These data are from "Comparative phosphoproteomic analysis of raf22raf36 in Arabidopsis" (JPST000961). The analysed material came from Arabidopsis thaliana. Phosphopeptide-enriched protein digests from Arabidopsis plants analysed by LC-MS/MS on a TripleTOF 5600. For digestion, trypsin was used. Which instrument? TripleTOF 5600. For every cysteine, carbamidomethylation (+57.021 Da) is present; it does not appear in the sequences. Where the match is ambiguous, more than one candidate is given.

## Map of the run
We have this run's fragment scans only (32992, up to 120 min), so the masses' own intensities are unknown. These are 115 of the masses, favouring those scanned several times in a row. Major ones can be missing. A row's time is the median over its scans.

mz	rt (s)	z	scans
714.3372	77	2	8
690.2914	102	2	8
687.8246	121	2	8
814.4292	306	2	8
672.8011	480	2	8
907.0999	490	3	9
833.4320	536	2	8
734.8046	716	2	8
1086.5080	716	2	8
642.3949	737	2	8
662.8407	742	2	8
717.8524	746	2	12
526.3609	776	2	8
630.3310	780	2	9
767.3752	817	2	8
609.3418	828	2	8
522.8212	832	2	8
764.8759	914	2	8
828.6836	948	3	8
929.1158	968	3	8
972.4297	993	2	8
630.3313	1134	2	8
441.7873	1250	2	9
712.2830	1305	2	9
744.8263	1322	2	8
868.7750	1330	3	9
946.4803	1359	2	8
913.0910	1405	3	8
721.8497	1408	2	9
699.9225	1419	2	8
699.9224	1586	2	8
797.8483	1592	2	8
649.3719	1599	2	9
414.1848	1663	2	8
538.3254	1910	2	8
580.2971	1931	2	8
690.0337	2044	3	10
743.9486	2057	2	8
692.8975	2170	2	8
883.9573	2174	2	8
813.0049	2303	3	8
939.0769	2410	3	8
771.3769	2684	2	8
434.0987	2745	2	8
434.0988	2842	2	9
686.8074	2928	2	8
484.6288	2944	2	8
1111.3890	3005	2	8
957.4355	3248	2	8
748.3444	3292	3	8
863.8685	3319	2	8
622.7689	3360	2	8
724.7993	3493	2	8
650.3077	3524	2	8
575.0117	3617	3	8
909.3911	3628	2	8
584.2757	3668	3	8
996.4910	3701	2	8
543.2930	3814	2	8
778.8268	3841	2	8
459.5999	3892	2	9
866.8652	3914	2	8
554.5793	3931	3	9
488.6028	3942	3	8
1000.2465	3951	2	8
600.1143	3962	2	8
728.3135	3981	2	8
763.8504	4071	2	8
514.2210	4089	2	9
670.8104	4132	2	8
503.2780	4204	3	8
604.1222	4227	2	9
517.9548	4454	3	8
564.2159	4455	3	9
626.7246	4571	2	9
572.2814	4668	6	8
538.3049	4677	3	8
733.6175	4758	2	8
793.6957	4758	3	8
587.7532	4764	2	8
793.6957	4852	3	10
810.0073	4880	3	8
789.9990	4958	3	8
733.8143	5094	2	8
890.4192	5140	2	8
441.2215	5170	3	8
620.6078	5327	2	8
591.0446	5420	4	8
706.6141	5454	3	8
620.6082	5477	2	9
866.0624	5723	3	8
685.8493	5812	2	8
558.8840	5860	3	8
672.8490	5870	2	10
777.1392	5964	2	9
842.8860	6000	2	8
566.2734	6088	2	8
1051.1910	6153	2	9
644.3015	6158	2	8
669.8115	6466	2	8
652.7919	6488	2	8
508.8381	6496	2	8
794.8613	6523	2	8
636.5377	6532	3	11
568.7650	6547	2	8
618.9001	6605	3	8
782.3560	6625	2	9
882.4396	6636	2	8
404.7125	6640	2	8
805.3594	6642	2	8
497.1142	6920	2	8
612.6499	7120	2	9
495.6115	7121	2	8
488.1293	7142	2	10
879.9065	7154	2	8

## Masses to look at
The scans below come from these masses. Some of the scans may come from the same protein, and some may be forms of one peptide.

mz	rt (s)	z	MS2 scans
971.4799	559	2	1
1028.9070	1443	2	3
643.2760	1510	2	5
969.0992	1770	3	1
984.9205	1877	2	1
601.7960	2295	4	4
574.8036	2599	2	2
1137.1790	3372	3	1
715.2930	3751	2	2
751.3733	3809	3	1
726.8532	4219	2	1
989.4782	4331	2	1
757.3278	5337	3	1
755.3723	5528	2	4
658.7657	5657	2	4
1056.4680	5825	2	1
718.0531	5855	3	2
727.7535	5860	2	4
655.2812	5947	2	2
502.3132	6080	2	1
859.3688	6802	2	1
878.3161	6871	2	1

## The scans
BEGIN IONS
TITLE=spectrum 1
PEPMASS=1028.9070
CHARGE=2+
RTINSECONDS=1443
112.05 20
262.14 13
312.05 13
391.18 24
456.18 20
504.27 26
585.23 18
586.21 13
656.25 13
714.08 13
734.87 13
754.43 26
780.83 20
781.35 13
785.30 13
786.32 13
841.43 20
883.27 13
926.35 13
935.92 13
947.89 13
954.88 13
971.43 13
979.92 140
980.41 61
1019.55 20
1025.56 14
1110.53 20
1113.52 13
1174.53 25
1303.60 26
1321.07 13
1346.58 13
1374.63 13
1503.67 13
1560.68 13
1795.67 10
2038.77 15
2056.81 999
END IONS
Proposed sequence: AES[Phospho]EGEAEGM[Oxidation]ESHLIEDK, probability 0.99
Ions assigned: 2056.81 p | 979.92 p-H3PO4²⁺ | 504.27 y4 | 1303.60 y11 | 1174.53 y10 | 391.18 y3 | 456.18 b5-H3PO4 | 780.83 y14²⁺ | 841.43 y7 | 262.14 y2 | 656.25 b7-H3PO4 | 785.30 b8-H3PO4 | 883.27 b8 | 1374.63 y12 | 1503.67 y13 | 1560.68 y14 | 1795.67 b16

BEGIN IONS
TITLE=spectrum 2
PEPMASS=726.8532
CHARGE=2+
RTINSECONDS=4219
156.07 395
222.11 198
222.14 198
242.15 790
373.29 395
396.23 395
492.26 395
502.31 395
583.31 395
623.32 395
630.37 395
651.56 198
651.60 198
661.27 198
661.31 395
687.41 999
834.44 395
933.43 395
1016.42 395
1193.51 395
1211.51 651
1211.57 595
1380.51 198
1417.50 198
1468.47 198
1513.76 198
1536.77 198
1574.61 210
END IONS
Proposed sequence: LQDDFM[Oxidation]GGAEIIK, probability 0.99
Ions assigned: 687.41 y7 | 242.15 b2 | 1211.57 y11 | 373.29 y3 | 630.37 y6 | 661.31 y12-H2O²⁺ | 834.44 y8 | 1016.42 b10-CH4SO | 1193.51 b11

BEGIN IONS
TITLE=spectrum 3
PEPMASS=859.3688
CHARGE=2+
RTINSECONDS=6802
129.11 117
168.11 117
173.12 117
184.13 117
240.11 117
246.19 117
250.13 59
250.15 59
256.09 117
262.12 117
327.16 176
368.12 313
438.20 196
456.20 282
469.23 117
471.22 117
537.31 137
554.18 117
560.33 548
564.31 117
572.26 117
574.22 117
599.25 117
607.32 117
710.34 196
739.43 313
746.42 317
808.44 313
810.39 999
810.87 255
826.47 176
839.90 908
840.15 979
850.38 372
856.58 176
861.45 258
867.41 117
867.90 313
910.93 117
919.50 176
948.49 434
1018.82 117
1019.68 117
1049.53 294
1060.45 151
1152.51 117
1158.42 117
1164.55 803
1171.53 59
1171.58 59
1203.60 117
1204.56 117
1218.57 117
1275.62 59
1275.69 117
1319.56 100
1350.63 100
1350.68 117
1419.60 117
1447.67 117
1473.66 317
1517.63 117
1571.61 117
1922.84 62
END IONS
Proposed sequence: SIS[Phospho]GEDTSDWSNLVK, probability 0.70 / S[Phospho]ISGEDTSDWSNLVK, probability 0.30
Ions assigned under the best match: 810.39 p-H3PO4²⁺ | 1164.55 y10 | 560.33 y5 | 948.49 y8 | 850.38 p-H2O²⁺ | 746.42 y6 | 1473.66 b14-H3PO4 | 368.12 b3 | 1049.53 y9 | 456.20 b5-H3PO4 | 861.45 y7 | 710.34 y13-H3PO4²⁺ | 327.16 b4-H3PO4 | 554.18 b5 | 1158.42 b10 | 1517.63 y13 | 1571.61 b14 | 1350.63 y12

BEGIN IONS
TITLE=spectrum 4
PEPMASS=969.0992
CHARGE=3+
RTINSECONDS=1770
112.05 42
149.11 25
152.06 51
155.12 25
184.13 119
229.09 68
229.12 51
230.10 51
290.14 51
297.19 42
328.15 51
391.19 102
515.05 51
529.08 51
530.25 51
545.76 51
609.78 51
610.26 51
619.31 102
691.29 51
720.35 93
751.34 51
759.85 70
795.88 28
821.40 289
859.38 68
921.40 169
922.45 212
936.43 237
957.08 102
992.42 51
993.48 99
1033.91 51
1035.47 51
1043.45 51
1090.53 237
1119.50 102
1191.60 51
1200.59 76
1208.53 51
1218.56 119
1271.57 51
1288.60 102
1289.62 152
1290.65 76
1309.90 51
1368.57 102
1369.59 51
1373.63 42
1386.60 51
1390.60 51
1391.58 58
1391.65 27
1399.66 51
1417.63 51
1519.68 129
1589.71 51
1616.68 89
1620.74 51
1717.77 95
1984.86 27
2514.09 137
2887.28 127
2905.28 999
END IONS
Proposed sequence: NNVPEHETPTVATEES[Phospho]PATTTEVTDR, probability 0.99
Ions assigned: 821.40 y7 | 936.43 p-H3PO4³⁺ | 1090.53 y10 | 922.45 y8 | 921.40 b8 | 1289.62 b12 | 1519.68 b14 | 1218.56 b11 | 1368.57 y12-H2O | 391.19 y3 | 619.31 y5 | 1119.50 b10 | 1288.60 y12-H3PO4 | 993.48 y9 | 1717.77 b16-H3PO4 | 720.35 y6 | 1616.68 y14 | 759.85 y14-H3PO4²⁺ | 229.09 b2 | 859.38 b16-H3PO4²⁺ | 229.12 internal EV | 290.14 y2 | 328.15 b3 | 545.76 y10²⁺ | 609.78 b11²⁺ | 751.34 b14-H2O²⁺ | 992.42 b18²⁺ | 1043.45 y19²⁺ | 1208.53 b22²⁺ | 1271.57 b12-H2O | 1386.60 y12 | 1417.63 y13-H3PO4 | 1589.71 y15-H3PO4 | 1373.63 b13-NH3 | 1984.86 y18

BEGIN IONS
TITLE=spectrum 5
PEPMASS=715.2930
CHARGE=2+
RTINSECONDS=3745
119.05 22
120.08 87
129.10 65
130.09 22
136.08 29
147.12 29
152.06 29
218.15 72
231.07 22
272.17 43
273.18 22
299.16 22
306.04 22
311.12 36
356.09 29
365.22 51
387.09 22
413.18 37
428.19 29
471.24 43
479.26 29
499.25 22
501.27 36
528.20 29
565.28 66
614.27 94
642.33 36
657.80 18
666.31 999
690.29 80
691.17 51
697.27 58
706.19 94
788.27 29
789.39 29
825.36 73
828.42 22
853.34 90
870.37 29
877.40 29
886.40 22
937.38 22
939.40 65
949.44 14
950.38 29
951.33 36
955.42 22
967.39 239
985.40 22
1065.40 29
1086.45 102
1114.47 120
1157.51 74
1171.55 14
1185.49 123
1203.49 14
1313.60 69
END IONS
Proposed sequence: SDS[Phospho]RDFYNFAK, probability 0.98
Ions assigned: 666.31 p-H3PO4²⁺ | 967.39 b8-H3PO4 | 1185.49 b10-H3PO4 | 1114.47 b9-H3PO4 | 614.27 y9²⁺ | 853.34 b7-H3PO4 | 120.08 imm. F | 690.29 b6-H3PO4 | 218.15 y2 | 565.28 y9-H3PO4²⁺ | 129.10 y1-H2O | 365.22 y3 | 642.33 y5 | 951.33 b7 | 136.08 imm. Y | 428.19 b4-H3PO4 | 479.26 y4 | 788.27 b6 | 789.39 y6 | 130.09 y1-NH3 | 886.40 y7-H2O

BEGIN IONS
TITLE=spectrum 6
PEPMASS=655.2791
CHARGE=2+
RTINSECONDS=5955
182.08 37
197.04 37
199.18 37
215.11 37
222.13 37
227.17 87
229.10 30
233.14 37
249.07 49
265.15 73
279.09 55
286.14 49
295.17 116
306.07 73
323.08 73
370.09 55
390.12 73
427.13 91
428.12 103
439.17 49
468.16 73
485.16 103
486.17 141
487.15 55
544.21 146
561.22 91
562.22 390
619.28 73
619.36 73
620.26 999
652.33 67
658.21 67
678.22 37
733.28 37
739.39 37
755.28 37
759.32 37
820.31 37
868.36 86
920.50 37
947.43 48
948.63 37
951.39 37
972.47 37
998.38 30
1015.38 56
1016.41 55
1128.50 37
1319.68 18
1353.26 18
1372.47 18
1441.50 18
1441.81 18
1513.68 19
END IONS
Proposed sequence: NCDPNGPLM[Oxidation]LY, probability 0.55
Ions assigned: 295.17 y2 | 868.36 b8 | 652.33 y5 | 658.21 b6 | 1015.38 b9 | 755.28 b7 | 951.39 b9-CH4SO | 1128.50 b10 | 998.38 b9-NH3

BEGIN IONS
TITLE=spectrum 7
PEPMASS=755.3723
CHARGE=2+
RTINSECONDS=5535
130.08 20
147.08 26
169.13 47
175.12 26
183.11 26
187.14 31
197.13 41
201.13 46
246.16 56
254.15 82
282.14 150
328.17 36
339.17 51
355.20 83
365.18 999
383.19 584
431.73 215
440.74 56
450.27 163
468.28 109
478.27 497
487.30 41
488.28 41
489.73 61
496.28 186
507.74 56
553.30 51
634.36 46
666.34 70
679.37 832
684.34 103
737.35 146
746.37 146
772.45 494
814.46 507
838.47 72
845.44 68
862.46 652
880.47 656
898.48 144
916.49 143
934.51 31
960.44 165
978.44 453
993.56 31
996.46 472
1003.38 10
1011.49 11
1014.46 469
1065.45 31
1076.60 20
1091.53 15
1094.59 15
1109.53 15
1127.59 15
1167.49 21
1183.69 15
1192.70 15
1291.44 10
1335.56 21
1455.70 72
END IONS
Proposed sequence: no reliable match

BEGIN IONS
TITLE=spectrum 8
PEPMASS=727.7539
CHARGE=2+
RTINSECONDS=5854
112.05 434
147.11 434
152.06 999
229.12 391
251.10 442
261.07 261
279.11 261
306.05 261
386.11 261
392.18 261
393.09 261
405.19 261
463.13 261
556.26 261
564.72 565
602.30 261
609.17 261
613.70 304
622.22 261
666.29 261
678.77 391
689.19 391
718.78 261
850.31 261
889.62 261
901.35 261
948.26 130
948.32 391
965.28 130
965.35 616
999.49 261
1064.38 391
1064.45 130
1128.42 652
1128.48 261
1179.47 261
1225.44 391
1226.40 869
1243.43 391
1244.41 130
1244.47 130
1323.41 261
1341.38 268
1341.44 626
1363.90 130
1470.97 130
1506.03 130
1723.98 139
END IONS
Proposed sequence: IDYDS[Phospho]DM[Oxidation]NEEK, probability 0.99
Ions assigned: 1226.40 y9 | 1128.42 y9-H3PO4 | 1341.44 y10 | 965.35 y8-H3PO4 | 564.72 y9-H3PO4²⁺ | 147.11 y1 | 678.77 p-H3PO4²⁺ | 229.12 b2 | 948.32 y7 | 1243.43 y10-H3PO4 | 613.70 y9²⁺ | 392.18 b3 | 405.19 y3 | 622.22 y10-H3PO4²⁺ | 666.29 y5 | 850.31 y7-H3PO4 | 1323.41 y10-H2O

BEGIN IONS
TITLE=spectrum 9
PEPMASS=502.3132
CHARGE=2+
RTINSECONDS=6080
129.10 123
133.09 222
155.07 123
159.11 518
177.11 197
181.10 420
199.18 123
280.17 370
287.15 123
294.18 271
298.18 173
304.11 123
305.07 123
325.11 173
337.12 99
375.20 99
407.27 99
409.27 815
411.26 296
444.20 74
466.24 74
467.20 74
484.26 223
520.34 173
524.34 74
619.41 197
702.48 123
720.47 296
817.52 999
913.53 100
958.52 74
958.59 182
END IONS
Proposed sequence: SVPTVIIFK, probability 0.99
Ions assigned: 817.52 y7 | 409.27 y7²⁺ | 159.11 a2 | 280.17 internal VPT-H2O | 411.26 internal PTVI | 720.47 y6 | 294.18 y2 | 619.41 y5 | 298.18 internal VPT | 520.34 y4 | 129.10 y1-H2O | 407.27 y3

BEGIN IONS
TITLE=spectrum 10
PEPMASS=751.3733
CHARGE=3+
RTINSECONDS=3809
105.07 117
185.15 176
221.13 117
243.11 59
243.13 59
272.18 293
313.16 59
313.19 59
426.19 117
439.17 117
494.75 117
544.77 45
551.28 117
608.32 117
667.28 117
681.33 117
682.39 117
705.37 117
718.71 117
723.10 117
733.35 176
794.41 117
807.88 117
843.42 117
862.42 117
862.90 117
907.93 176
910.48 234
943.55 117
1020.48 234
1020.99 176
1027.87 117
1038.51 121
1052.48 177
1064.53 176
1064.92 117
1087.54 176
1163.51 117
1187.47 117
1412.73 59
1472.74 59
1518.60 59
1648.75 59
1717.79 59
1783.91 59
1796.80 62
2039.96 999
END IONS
Proposed sequence: VLPQEAPSLHQVEVGQTS[Phospho]PR, probability 0.90
Ions assigned: 2039.96 y18 | 272.18 y2 | 1020.48 y18²⁺ | 1052.48 y9 | 907.93 y16²⁺ | 439.17 y3 | 718.71 p-H3PO4³⁺ | 794.41 y15-H3PO4²⁺ | 807.88 y14²⁺ | 1163.51 y10-NH3 | 1796.80 y16-H2O

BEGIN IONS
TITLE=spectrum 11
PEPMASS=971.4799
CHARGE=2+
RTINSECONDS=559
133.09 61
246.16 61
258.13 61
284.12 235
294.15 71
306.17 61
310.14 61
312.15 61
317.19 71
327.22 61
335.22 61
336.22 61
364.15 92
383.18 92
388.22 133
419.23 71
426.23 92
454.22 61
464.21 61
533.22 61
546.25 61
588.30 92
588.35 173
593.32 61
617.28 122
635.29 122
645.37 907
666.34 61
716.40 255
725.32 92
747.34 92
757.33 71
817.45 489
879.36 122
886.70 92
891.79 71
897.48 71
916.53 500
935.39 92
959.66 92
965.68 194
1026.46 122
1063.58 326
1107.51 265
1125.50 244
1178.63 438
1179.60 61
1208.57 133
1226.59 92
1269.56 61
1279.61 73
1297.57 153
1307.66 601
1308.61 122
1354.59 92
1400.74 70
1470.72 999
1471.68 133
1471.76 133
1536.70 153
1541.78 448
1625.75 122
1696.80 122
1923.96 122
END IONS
Proposed sequence: AETVAYEDFVTAGSIAAAR, probability 0.99
Ions assigned: 1470.72 y14 | 645.37 y7 | 1307.66 y13 | 916.53 y10 | 817.45 y9 | 1541.78 y15 | 1178.63 y12 | 1063.58 y11 | 1107.51 b10-H2O | 716.40 y8 | 1125.50 b10 | 284.12 b3-H2O | 588.35 y6 | 1297.57 b12 | 1536.70 b15-H2O | 388.22 y4 | 1208.57 b11-H2O | 1026.46 b9 | 635.29 b6 | 879.36 b8 | 1625.75 b16 | 1696.80 b17 | 364.15 internal AYE | 1354.59 b13 | 1279.61 b12-H2O | 317.19 y3 | 419.23 internal FVTA | 246.16 y2

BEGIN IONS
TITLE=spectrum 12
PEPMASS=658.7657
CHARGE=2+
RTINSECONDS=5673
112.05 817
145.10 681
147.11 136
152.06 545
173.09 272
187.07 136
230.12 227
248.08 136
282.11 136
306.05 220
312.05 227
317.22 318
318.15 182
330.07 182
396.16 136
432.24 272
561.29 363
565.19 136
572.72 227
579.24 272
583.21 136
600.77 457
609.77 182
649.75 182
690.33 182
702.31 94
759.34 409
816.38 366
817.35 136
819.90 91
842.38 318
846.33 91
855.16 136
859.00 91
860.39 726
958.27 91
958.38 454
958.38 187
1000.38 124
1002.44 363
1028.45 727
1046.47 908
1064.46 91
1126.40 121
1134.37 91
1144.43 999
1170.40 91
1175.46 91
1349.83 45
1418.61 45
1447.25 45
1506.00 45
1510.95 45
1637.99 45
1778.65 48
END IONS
Proposed sequence: TAGETS[Phospho]EEDGLK, probability 0.90 / TAGET[Phospho]SEEDGLK, probability 0.05
Ions assigned under the best match: 1144.43 y10 | 1046.47 y10-H3PO4 | 860.39 y8-H3PO4 | 145.10 a2 | 958.38 y8 | 759.34 y7-H3PO4 | 561.29 y5 | 317.22 y3 | 173.09 b2 | 432.24 y4 | 230.12 b3 | 572.72 y10²⁺ | 649.75 p-H2O²⁺ | 609.77 p-H3PO4²⁺ | 690.33 y6 | 147.11 y1 | 187.07 internal GE | 1126.40 y10-H2O | 1170.40 b11

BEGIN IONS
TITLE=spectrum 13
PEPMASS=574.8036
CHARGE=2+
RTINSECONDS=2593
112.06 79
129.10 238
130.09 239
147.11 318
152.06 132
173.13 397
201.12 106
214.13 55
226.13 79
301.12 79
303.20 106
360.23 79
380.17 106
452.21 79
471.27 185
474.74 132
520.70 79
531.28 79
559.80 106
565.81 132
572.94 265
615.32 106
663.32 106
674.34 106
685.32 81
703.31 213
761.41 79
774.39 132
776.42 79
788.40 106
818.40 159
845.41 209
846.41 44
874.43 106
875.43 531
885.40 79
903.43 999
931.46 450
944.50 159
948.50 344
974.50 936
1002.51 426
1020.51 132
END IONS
Proposed sequence: SIGGRGSSSGGVK, probability 0.99
Ions assigned: 903.43 b11 | 974.50 a12 | 875.43 a11 | 931.46 y11-NH3 | 1002.51 b12 | 173.13 a2 | 948.50 y11 | 147.11 y1 | 130.09 y1-NH3 | 471.27 b5 | 818.40 a10 | 474.74 y11²⁺ | 565.81 p-H2O²⁺ | 201.12 b2 | 303.20 y3 | 615.32 b7 | 874.43 y10-NH3 | 685.32 b8-NH3 | 360.23 y4 | 452.21 b11²⁺ | 531.28 y12²⁺ | 885.40 b11-H2O | 846.41 b10

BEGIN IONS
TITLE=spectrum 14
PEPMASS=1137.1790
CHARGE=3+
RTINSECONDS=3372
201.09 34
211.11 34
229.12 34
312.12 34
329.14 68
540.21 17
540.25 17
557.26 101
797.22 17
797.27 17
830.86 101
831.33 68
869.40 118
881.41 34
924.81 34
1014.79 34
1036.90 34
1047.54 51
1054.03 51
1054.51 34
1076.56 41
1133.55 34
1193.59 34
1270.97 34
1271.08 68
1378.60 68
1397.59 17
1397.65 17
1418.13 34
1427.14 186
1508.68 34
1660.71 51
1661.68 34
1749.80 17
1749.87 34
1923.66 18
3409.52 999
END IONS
Proposed sequence: VEAEQPSQPAQSQQQLPEGY[Phospho]SPIHSSEYSK, probability 0.20 / VEAEQPSQPAQSQQQLPEGYSPIHSSEY[Phospho]SK, probability 0.10 / VEAEQPSQPAQSQQQLPEGYS[Phospho]PIHSSEYSK, probability 0.10 / VEAEQPSQPAQSQQQLPEGYSPIHSSEYS[Phospho]K, probability 0.05
Ions assigned under the best match: 1427.14 y25²⁺ | 869.40 b8 | 557.26 b5 | 830.86 y14²⁺ | 1271.08 y22²⁺ | 1378.60 y24²⁺ | 1047.54 y9 | 1660.71 y14 | 211.11 b2-H2O | 229.12 b2 | 1418.13 y25-H2O²⁺ | 1508.68 b14 | 1749.87 b16

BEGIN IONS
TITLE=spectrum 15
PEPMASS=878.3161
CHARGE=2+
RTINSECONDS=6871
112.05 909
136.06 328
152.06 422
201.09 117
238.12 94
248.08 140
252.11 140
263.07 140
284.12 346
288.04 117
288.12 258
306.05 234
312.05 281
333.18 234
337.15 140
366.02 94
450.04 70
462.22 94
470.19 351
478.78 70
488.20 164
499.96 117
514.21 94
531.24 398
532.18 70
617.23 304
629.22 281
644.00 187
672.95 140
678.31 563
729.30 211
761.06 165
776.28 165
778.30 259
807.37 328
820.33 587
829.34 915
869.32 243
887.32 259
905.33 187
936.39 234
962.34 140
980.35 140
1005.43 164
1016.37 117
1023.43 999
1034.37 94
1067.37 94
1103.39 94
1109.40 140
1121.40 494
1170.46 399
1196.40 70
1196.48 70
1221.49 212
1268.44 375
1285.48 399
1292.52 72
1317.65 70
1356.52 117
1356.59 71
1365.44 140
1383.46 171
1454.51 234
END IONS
Proposed sequence: EATADM[Oxidation]SEEFS[Phospho]EGEK, probability 0.99
Ions assigned: 1023.43 y9-H3PO4 | 829.34 p-H3PO4²⁺ | 678.31 y6-H3PO4 | 1121.40 y9 | 1170.46 y10-H3PO4 | 1285.48 y11-H3PO4 | 531.24 y5-H3PO4 | 1268.44 y10 | 470.19 b5-H2O | 284.12 b3-H2O | 807.37 y7-H3PO4 | 617.23 b6-H2O | 629.22 y5 | 887.32 y7-H2O | 288.12 internal TAD | 869.32 p-H2O²⁺ | 333.18 y3 | 936.39 y8-H3PO4 | 1454.51 y12 | 729.30 y13-H3PO4²⁺ | 905.33 y7 | 1383.46 y11 | 776.28 y6 | 488.20 b5 | 263.07 internal DM[Oxidation] | 962.34 b9-H2O | 980.35 b9 | 1109.40 b10-H2O | 1365.44 y11-H2O | 201.09 b2 | 1016.37 y8-H2O | 1356.52 y12-H3PO4 | 462.22 y4 | 1034.37 y8 | 1103.39 y9-H2O

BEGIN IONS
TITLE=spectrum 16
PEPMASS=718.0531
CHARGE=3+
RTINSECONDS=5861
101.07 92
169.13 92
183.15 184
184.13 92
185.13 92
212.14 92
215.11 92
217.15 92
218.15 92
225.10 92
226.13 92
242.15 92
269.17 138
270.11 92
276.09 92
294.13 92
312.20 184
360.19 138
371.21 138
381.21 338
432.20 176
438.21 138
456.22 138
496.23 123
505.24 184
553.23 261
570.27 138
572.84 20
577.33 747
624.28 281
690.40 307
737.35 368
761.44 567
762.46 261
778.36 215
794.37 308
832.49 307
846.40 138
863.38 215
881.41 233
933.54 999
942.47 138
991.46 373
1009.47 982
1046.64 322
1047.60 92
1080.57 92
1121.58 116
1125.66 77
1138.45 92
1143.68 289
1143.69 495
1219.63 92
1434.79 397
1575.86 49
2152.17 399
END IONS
Proposed sequence: NVDHSAIGSQPLTAALPVYAK, probability 0.99
Ions assigned: 933.54 y9 | 1009.47 b10 | 577.33 y5 | 761.44 y7 | 991.46 b10-H2O | 737.35 b7 | 381.21 y3 | 1046.64 y10 | 794.37 b8 | 690.40 y6 | 832.49 y8 | 1143.68 y11 | 624.28 b6 | 553.23 b5 | 881.41 b9 | 863.38 b9-H2O | 505.24 b10²⁺ | 432.20 b9-H2O²⁺ | 496.23 b10-H2O²⁺ | 101.07 imm. Q | 185.13 internal AI | 218.15 y2 | 225.10 b4-NH3²⁺ | 242.15 internal AIG | 1219.63 b12 | 1125.66 y11-H2O

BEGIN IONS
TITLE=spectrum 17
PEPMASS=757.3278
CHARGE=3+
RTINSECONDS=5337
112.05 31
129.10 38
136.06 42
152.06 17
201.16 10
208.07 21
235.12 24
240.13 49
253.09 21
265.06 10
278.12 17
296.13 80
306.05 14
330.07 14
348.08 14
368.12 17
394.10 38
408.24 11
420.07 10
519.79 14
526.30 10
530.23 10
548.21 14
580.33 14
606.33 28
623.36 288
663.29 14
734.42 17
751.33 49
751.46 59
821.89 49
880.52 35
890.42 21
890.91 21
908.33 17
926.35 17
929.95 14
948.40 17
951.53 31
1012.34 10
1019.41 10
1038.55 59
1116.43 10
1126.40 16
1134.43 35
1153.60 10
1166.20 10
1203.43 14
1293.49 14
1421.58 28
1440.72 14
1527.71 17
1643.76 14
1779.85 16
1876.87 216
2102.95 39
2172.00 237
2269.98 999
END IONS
Proposed sequence: S[Phospho]PEPHDSSEADSAEKPTHIR, probability 0.99
Ions assigned: 2269.98 p | 623.36 y5 | 1876.87 y17 | 296.13 b3-H3PO4 | 751.46 y6 | 1038.55 y9 | 751.33 p-H2O³⁺ | 821.89 y15²⁺ | 2102.95 y19 | 394.10 b3 | 1134.43 b11-H3PO4 | 951.53 y8 | 606.33 y5-NH3 | 890.42 y16²⁺ | 734.42 y6-NH3 | 1779.85 y16 | 519.79 y9²⁺ | 929.95 y17-H2O²⁺ | 1440.72 y13 | 265.06 b2 | 526.30 y4 | 530.23 b5-H3PO4 | 1019.41 b10-H3PO4 | 1153.60 y10

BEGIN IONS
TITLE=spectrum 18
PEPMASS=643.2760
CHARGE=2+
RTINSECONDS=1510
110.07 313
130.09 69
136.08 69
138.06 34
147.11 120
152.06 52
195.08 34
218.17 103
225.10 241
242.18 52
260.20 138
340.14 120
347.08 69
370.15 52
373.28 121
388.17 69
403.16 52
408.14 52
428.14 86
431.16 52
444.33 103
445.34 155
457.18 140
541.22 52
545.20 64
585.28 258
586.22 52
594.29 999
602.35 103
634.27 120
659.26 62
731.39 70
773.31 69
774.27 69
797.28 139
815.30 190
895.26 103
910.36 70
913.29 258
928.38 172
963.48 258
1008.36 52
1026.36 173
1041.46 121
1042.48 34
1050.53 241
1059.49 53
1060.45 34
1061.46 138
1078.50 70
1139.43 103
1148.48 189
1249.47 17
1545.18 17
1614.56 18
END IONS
Proposed sequence: HSYS[Phospho]ENDLLK, probability 0.99
Ions assigned: 594.29 p-H3PO4²⁺ | 110.07 imm. H | 913.29 b7 | 963.48 y8-H3PO4 | 225.10 b2 | 1050.53 y9-H3PO4 | 815.30 b7-H3PO4 | 1148.48 y9 | 1026.36 b8 | 928.38 b8-H3PO4 | 457.18 b4-H3PO4 | 260.20 y2 | 1061.46 y8 | 373.28 y3 | 1041.46 b9-H3PO4 | 147.11 y1 | 634.27 p-H2O²⁺ | 602.35 y5 | 895.26 b7-H2O | 1139.43 b9 | 731.39 y6 | 136.08 imm. Y | 370.15 b3-H2O | 586.22 b5-H3PO4 | 1008.36 b8-H2O

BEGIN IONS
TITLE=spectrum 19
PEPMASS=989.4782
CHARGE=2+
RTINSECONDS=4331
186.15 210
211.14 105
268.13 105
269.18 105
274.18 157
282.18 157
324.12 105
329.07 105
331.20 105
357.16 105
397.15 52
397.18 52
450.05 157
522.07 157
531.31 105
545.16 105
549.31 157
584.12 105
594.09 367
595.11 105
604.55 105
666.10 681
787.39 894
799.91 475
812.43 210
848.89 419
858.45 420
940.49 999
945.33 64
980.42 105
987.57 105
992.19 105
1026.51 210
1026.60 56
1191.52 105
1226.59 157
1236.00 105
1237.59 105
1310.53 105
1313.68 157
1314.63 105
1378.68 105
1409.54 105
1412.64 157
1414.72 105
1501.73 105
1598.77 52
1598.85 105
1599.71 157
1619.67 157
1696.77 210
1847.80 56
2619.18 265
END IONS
Proposed sequence: PLAPSTSSLS[Phospho]VAPAESEVR, probability 0.95
Ions assigned: 940.49 p-H3PO4²⁺ | 787.39 y7 | 799.91 y16-H3PO4²⁺ | 858.45 y8 | 848.89 y16²⁺ | 1026.51 y10-H3PO4 | 1696.77 y16 | 282.18 b3 | 549.31 b6-H2O | 1313.68 y13-H3PO4 | 1599.71 y15 | 211.14 b2 | 1237.59 y11 | 1414.72 y14-H3PO4 | 1501.73 y15-H3PO4 | 1598.77 y16-H3PO4

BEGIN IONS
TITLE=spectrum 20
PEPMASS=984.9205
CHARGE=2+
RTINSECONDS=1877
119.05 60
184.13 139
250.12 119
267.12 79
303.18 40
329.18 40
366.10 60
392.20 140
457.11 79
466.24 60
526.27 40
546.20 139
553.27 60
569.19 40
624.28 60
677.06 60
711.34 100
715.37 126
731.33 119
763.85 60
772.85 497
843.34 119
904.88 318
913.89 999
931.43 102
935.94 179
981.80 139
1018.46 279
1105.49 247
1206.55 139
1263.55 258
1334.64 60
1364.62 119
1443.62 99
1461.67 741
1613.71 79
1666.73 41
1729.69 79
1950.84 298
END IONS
Proposed sequence: AAPST[Phospho]PTGTSSGYSASSGFR, probability 0.85 / AAPS[Phospho]TPTGTSSGYSASSGFR, probability 0.10
Ions assigned under the best match: 913.89 y18²⁺ | 1461.67 y15 | 772.85 y16-H3PO4²⁺ | 904.88 y18-H2O²⁺ | 1018.46 y10 | 1263.55 y13 | 1105.49 y11 | 935.94 p-H3PO4²⁺ | 1206.55 y12 | 731.33 y15²⁺ | 1364.62 y14 | 931.43 y9 | 711.34 y7 | 1729.69 y17 | 366.10 internal PST[Phospho] | 466.24 y4 | 553.27 y5

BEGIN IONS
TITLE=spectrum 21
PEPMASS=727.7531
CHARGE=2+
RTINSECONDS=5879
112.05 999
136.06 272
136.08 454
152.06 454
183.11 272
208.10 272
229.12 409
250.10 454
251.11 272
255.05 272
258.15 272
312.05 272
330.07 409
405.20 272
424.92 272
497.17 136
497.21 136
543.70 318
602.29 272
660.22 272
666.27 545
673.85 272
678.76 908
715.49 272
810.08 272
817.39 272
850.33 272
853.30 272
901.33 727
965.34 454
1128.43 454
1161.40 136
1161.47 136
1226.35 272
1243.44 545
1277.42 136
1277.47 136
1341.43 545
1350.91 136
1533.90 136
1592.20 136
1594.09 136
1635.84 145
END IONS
The same precursor as scan 8 and at about the same time. Recurring here: scan 8's b2, y3, y5 and y10.
Proposed sequence: IDYDS[Phospho]DM[Oxidation]NEEK, probability 0.98
Ions assigned: 678.76 p-H3PO4²⁺ | 666.27 y5 | 1243.44 y10-H3PO4 | 1341.43 y10 | 136.08 imm. Y | 965.34 y8-H3PO4 | 1128.43 y9-H3PO4 | 229.12 b2 | 405.20 y3 | 850.33 y7-H3PO4 | 1277.42 y10-CH4SO

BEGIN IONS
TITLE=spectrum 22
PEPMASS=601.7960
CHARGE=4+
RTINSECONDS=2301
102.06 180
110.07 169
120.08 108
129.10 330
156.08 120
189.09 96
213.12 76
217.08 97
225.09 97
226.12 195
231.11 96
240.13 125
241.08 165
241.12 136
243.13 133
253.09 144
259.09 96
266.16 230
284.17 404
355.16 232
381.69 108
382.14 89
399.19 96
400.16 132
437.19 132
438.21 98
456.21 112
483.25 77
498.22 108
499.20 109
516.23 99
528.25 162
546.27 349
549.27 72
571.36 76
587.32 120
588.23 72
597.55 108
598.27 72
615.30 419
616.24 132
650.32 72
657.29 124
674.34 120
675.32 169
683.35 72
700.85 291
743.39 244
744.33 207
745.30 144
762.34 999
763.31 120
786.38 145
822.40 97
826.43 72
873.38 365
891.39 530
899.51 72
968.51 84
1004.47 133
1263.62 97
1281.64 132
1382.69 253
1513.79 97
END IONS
Proposed sequence: KEEEVKPQETTTLESEFDHK, probability 0.99
Ions assigned: 762.34 y6 | 891.39 y7 | 615.30 b5 | 284.17 y2 | 873.38 y7-H2O | 546.27 y4 | 129.10 y1-H2O | 700.85 b12²⁺ | 1382.69 b12-H2O | 743.39 b6 | 355.16 internal PQE | 266.16 y2-H2O | 744.33 y6-H2O | 226.12 internal PQ | 110.07 imm. H | 675.32 y5 | 241.08 internal EE-H2O | 528.25 y4-H2O | 253.09 internal DH | 745.30 y6-NH3 | 241.12 b2-NH3 | 1004.47 y8 | 243.13 internal LE | 400.16 internal FDH | 437.19 y7-H2O²⁺ | 1281.64 b11-H2O | 657.29 y5-H2O | 456.21 internal PQET | 499.20 b4-NH3 | 120.08 imm. F | 498.22 b4-H2O | 597.55 p-NH3⁴⁺ | 516.23 b4 | 217.08 internal ES | 1513.79 b13 | 189.09 internal ES-CO | 259.09 internal EE | 399.19 y3 | 968.51 b8 | 549.27 b9²⁺ | 598.27 b5-NH3 | 650.32 b11²⁺

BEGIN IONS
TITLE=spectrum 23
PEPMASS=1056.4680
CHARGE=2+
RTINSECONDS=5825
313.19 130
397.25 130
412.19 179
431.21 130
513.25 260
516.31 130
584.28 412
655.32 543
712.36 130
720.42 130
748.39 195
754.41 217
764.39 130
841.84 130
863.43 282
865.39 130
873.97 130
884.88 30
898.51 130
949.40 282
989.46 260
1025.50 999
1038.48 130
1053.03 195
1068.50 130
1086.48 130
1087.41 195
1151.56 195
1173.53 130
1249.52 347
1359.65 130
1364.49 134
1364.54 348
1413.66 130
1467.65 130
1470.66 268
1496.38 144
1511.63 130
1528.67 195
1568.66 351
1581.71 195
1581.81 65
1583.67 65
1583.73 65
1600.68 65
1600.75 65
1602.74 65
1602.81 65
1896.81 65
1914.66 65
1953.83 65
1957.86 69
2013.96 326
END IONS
Proposed sequence: TLESLGFDGS[Phospho]PSSVAATQQH, probability 0.99
Ions assigned: 1025.50 y10 | 655.32 y6 | 584.28 y5 | 1568.66 y15 | 1364.54 y13 | 1249.52 y12 | 863.43 b8 | 949.40 y18²⁺ | 1470.66 y15-H3PO4 | 513.25 y4 | 989.46 b10-H3PO4 | 748.39 b7 | 1151.56 y12-H3PO4 | 1528.67 b15 | 1581.71 b16-H2O | 412.19 y3 | 431.21 b4 | 1173.53 b12-H3PO4 | 1359.65 b14-H3PO4 | 1413.66 y14-H3PO4 | 1511.63 y14 | 1583.73 y16-H3PO4 | 1602.74 b17-H3PO4 | 884.88 y17²⁺

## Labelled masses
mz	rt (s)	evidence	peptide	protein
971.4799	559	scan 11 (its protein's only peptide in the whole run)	AETVAYEDFVTAGSIAAAR	ENGD-2 (rests on one peptide)
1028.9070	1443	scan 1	AES[Phospho]EGEAEGM[Oxidation]ESHLIEDK	hypothetical protein (A0A7G2FEQ1)
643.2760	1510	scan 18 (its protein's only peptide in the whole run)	HSYS[Phospho]ENDLLK	TBC1 domain family member 15 (F4KG91) (rests on one peptide)
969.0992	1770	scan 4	NNVPEHETPTVATEES[Phospho]PATTTEVTDR	COR47
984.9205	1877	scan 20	AAPST[Phospho]PTGTSSGYSASSGFR (site uncertain)	Transducin/WD40 repeat-like superfamily protein (F4JAE0)
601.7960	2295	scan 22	KEEEVKPQETTTLESEFDHK	COR47
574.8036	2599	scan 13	SIGGRGSSSGGVK	KRT1 of Homo sapiens (or a close relative), a contaminant
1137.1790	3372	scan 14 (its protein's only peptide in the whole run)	VEAEQPSQPAQSQQQLPEGY[Phospho]SPIHSSEYSK (only a guess)	BPA1, if the peptide is right (rests on one peptide)
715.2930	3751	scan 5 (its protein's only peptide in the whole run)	SDS[Phospho]RDFYNFAK	PAT1H2 (rests on one peptide)
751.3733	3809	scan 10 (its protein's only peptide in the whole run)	VLPQEAPSLHQVEVGQTS[Phospho]PR	TADA (rests on one peptide)
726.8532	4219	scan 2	LQDDFM[Oxidation]GGAEIIK	LOS1
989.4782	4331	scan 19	PLAPSTSSLS[Phospho]VAPAESEVR	F15D2.27
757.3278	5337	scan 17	S[Phospho]PEPHDSSEADSAEKPTHIR	BTR1
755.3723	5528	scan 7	not assigned	-
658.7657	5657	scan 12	TAGETS[Phospho]EEDGLK (site uncertain)	REC1
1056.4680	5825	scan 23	TLESLGFDGS[Phospho]PSSVAATQQH	AHL13
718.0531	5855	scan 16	NVDHSAIGSQPLTAALPVYAK	BGLU22
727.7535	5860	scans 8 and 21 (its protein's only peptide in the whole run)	IDYDS[Phospho]DM[Oxidation]NEEK	Putative rRNA methyltransferase (A0A7G2F2G4) (rests on one peptide)
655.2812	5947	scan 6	NCDPNGPLM[Oxidation]LY (uncertain)	LOS1, if the peptide is right
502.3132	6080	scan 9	SVPTVIIFK	At3g15360
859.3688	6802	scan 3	SIS[Phospho]GEDTSDWSNLVK (site uncertain)	BZIP30
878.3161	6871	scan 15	EATADM[Oxidation]SEEFS[Phospho]EGEK	SPS1

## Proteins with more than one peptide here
- Scans 4 and 22: 2 peptides of Dehydrin COR47 (COR47, P31168). These scans cover residues 7-32 and 41-60 of its 265 residues.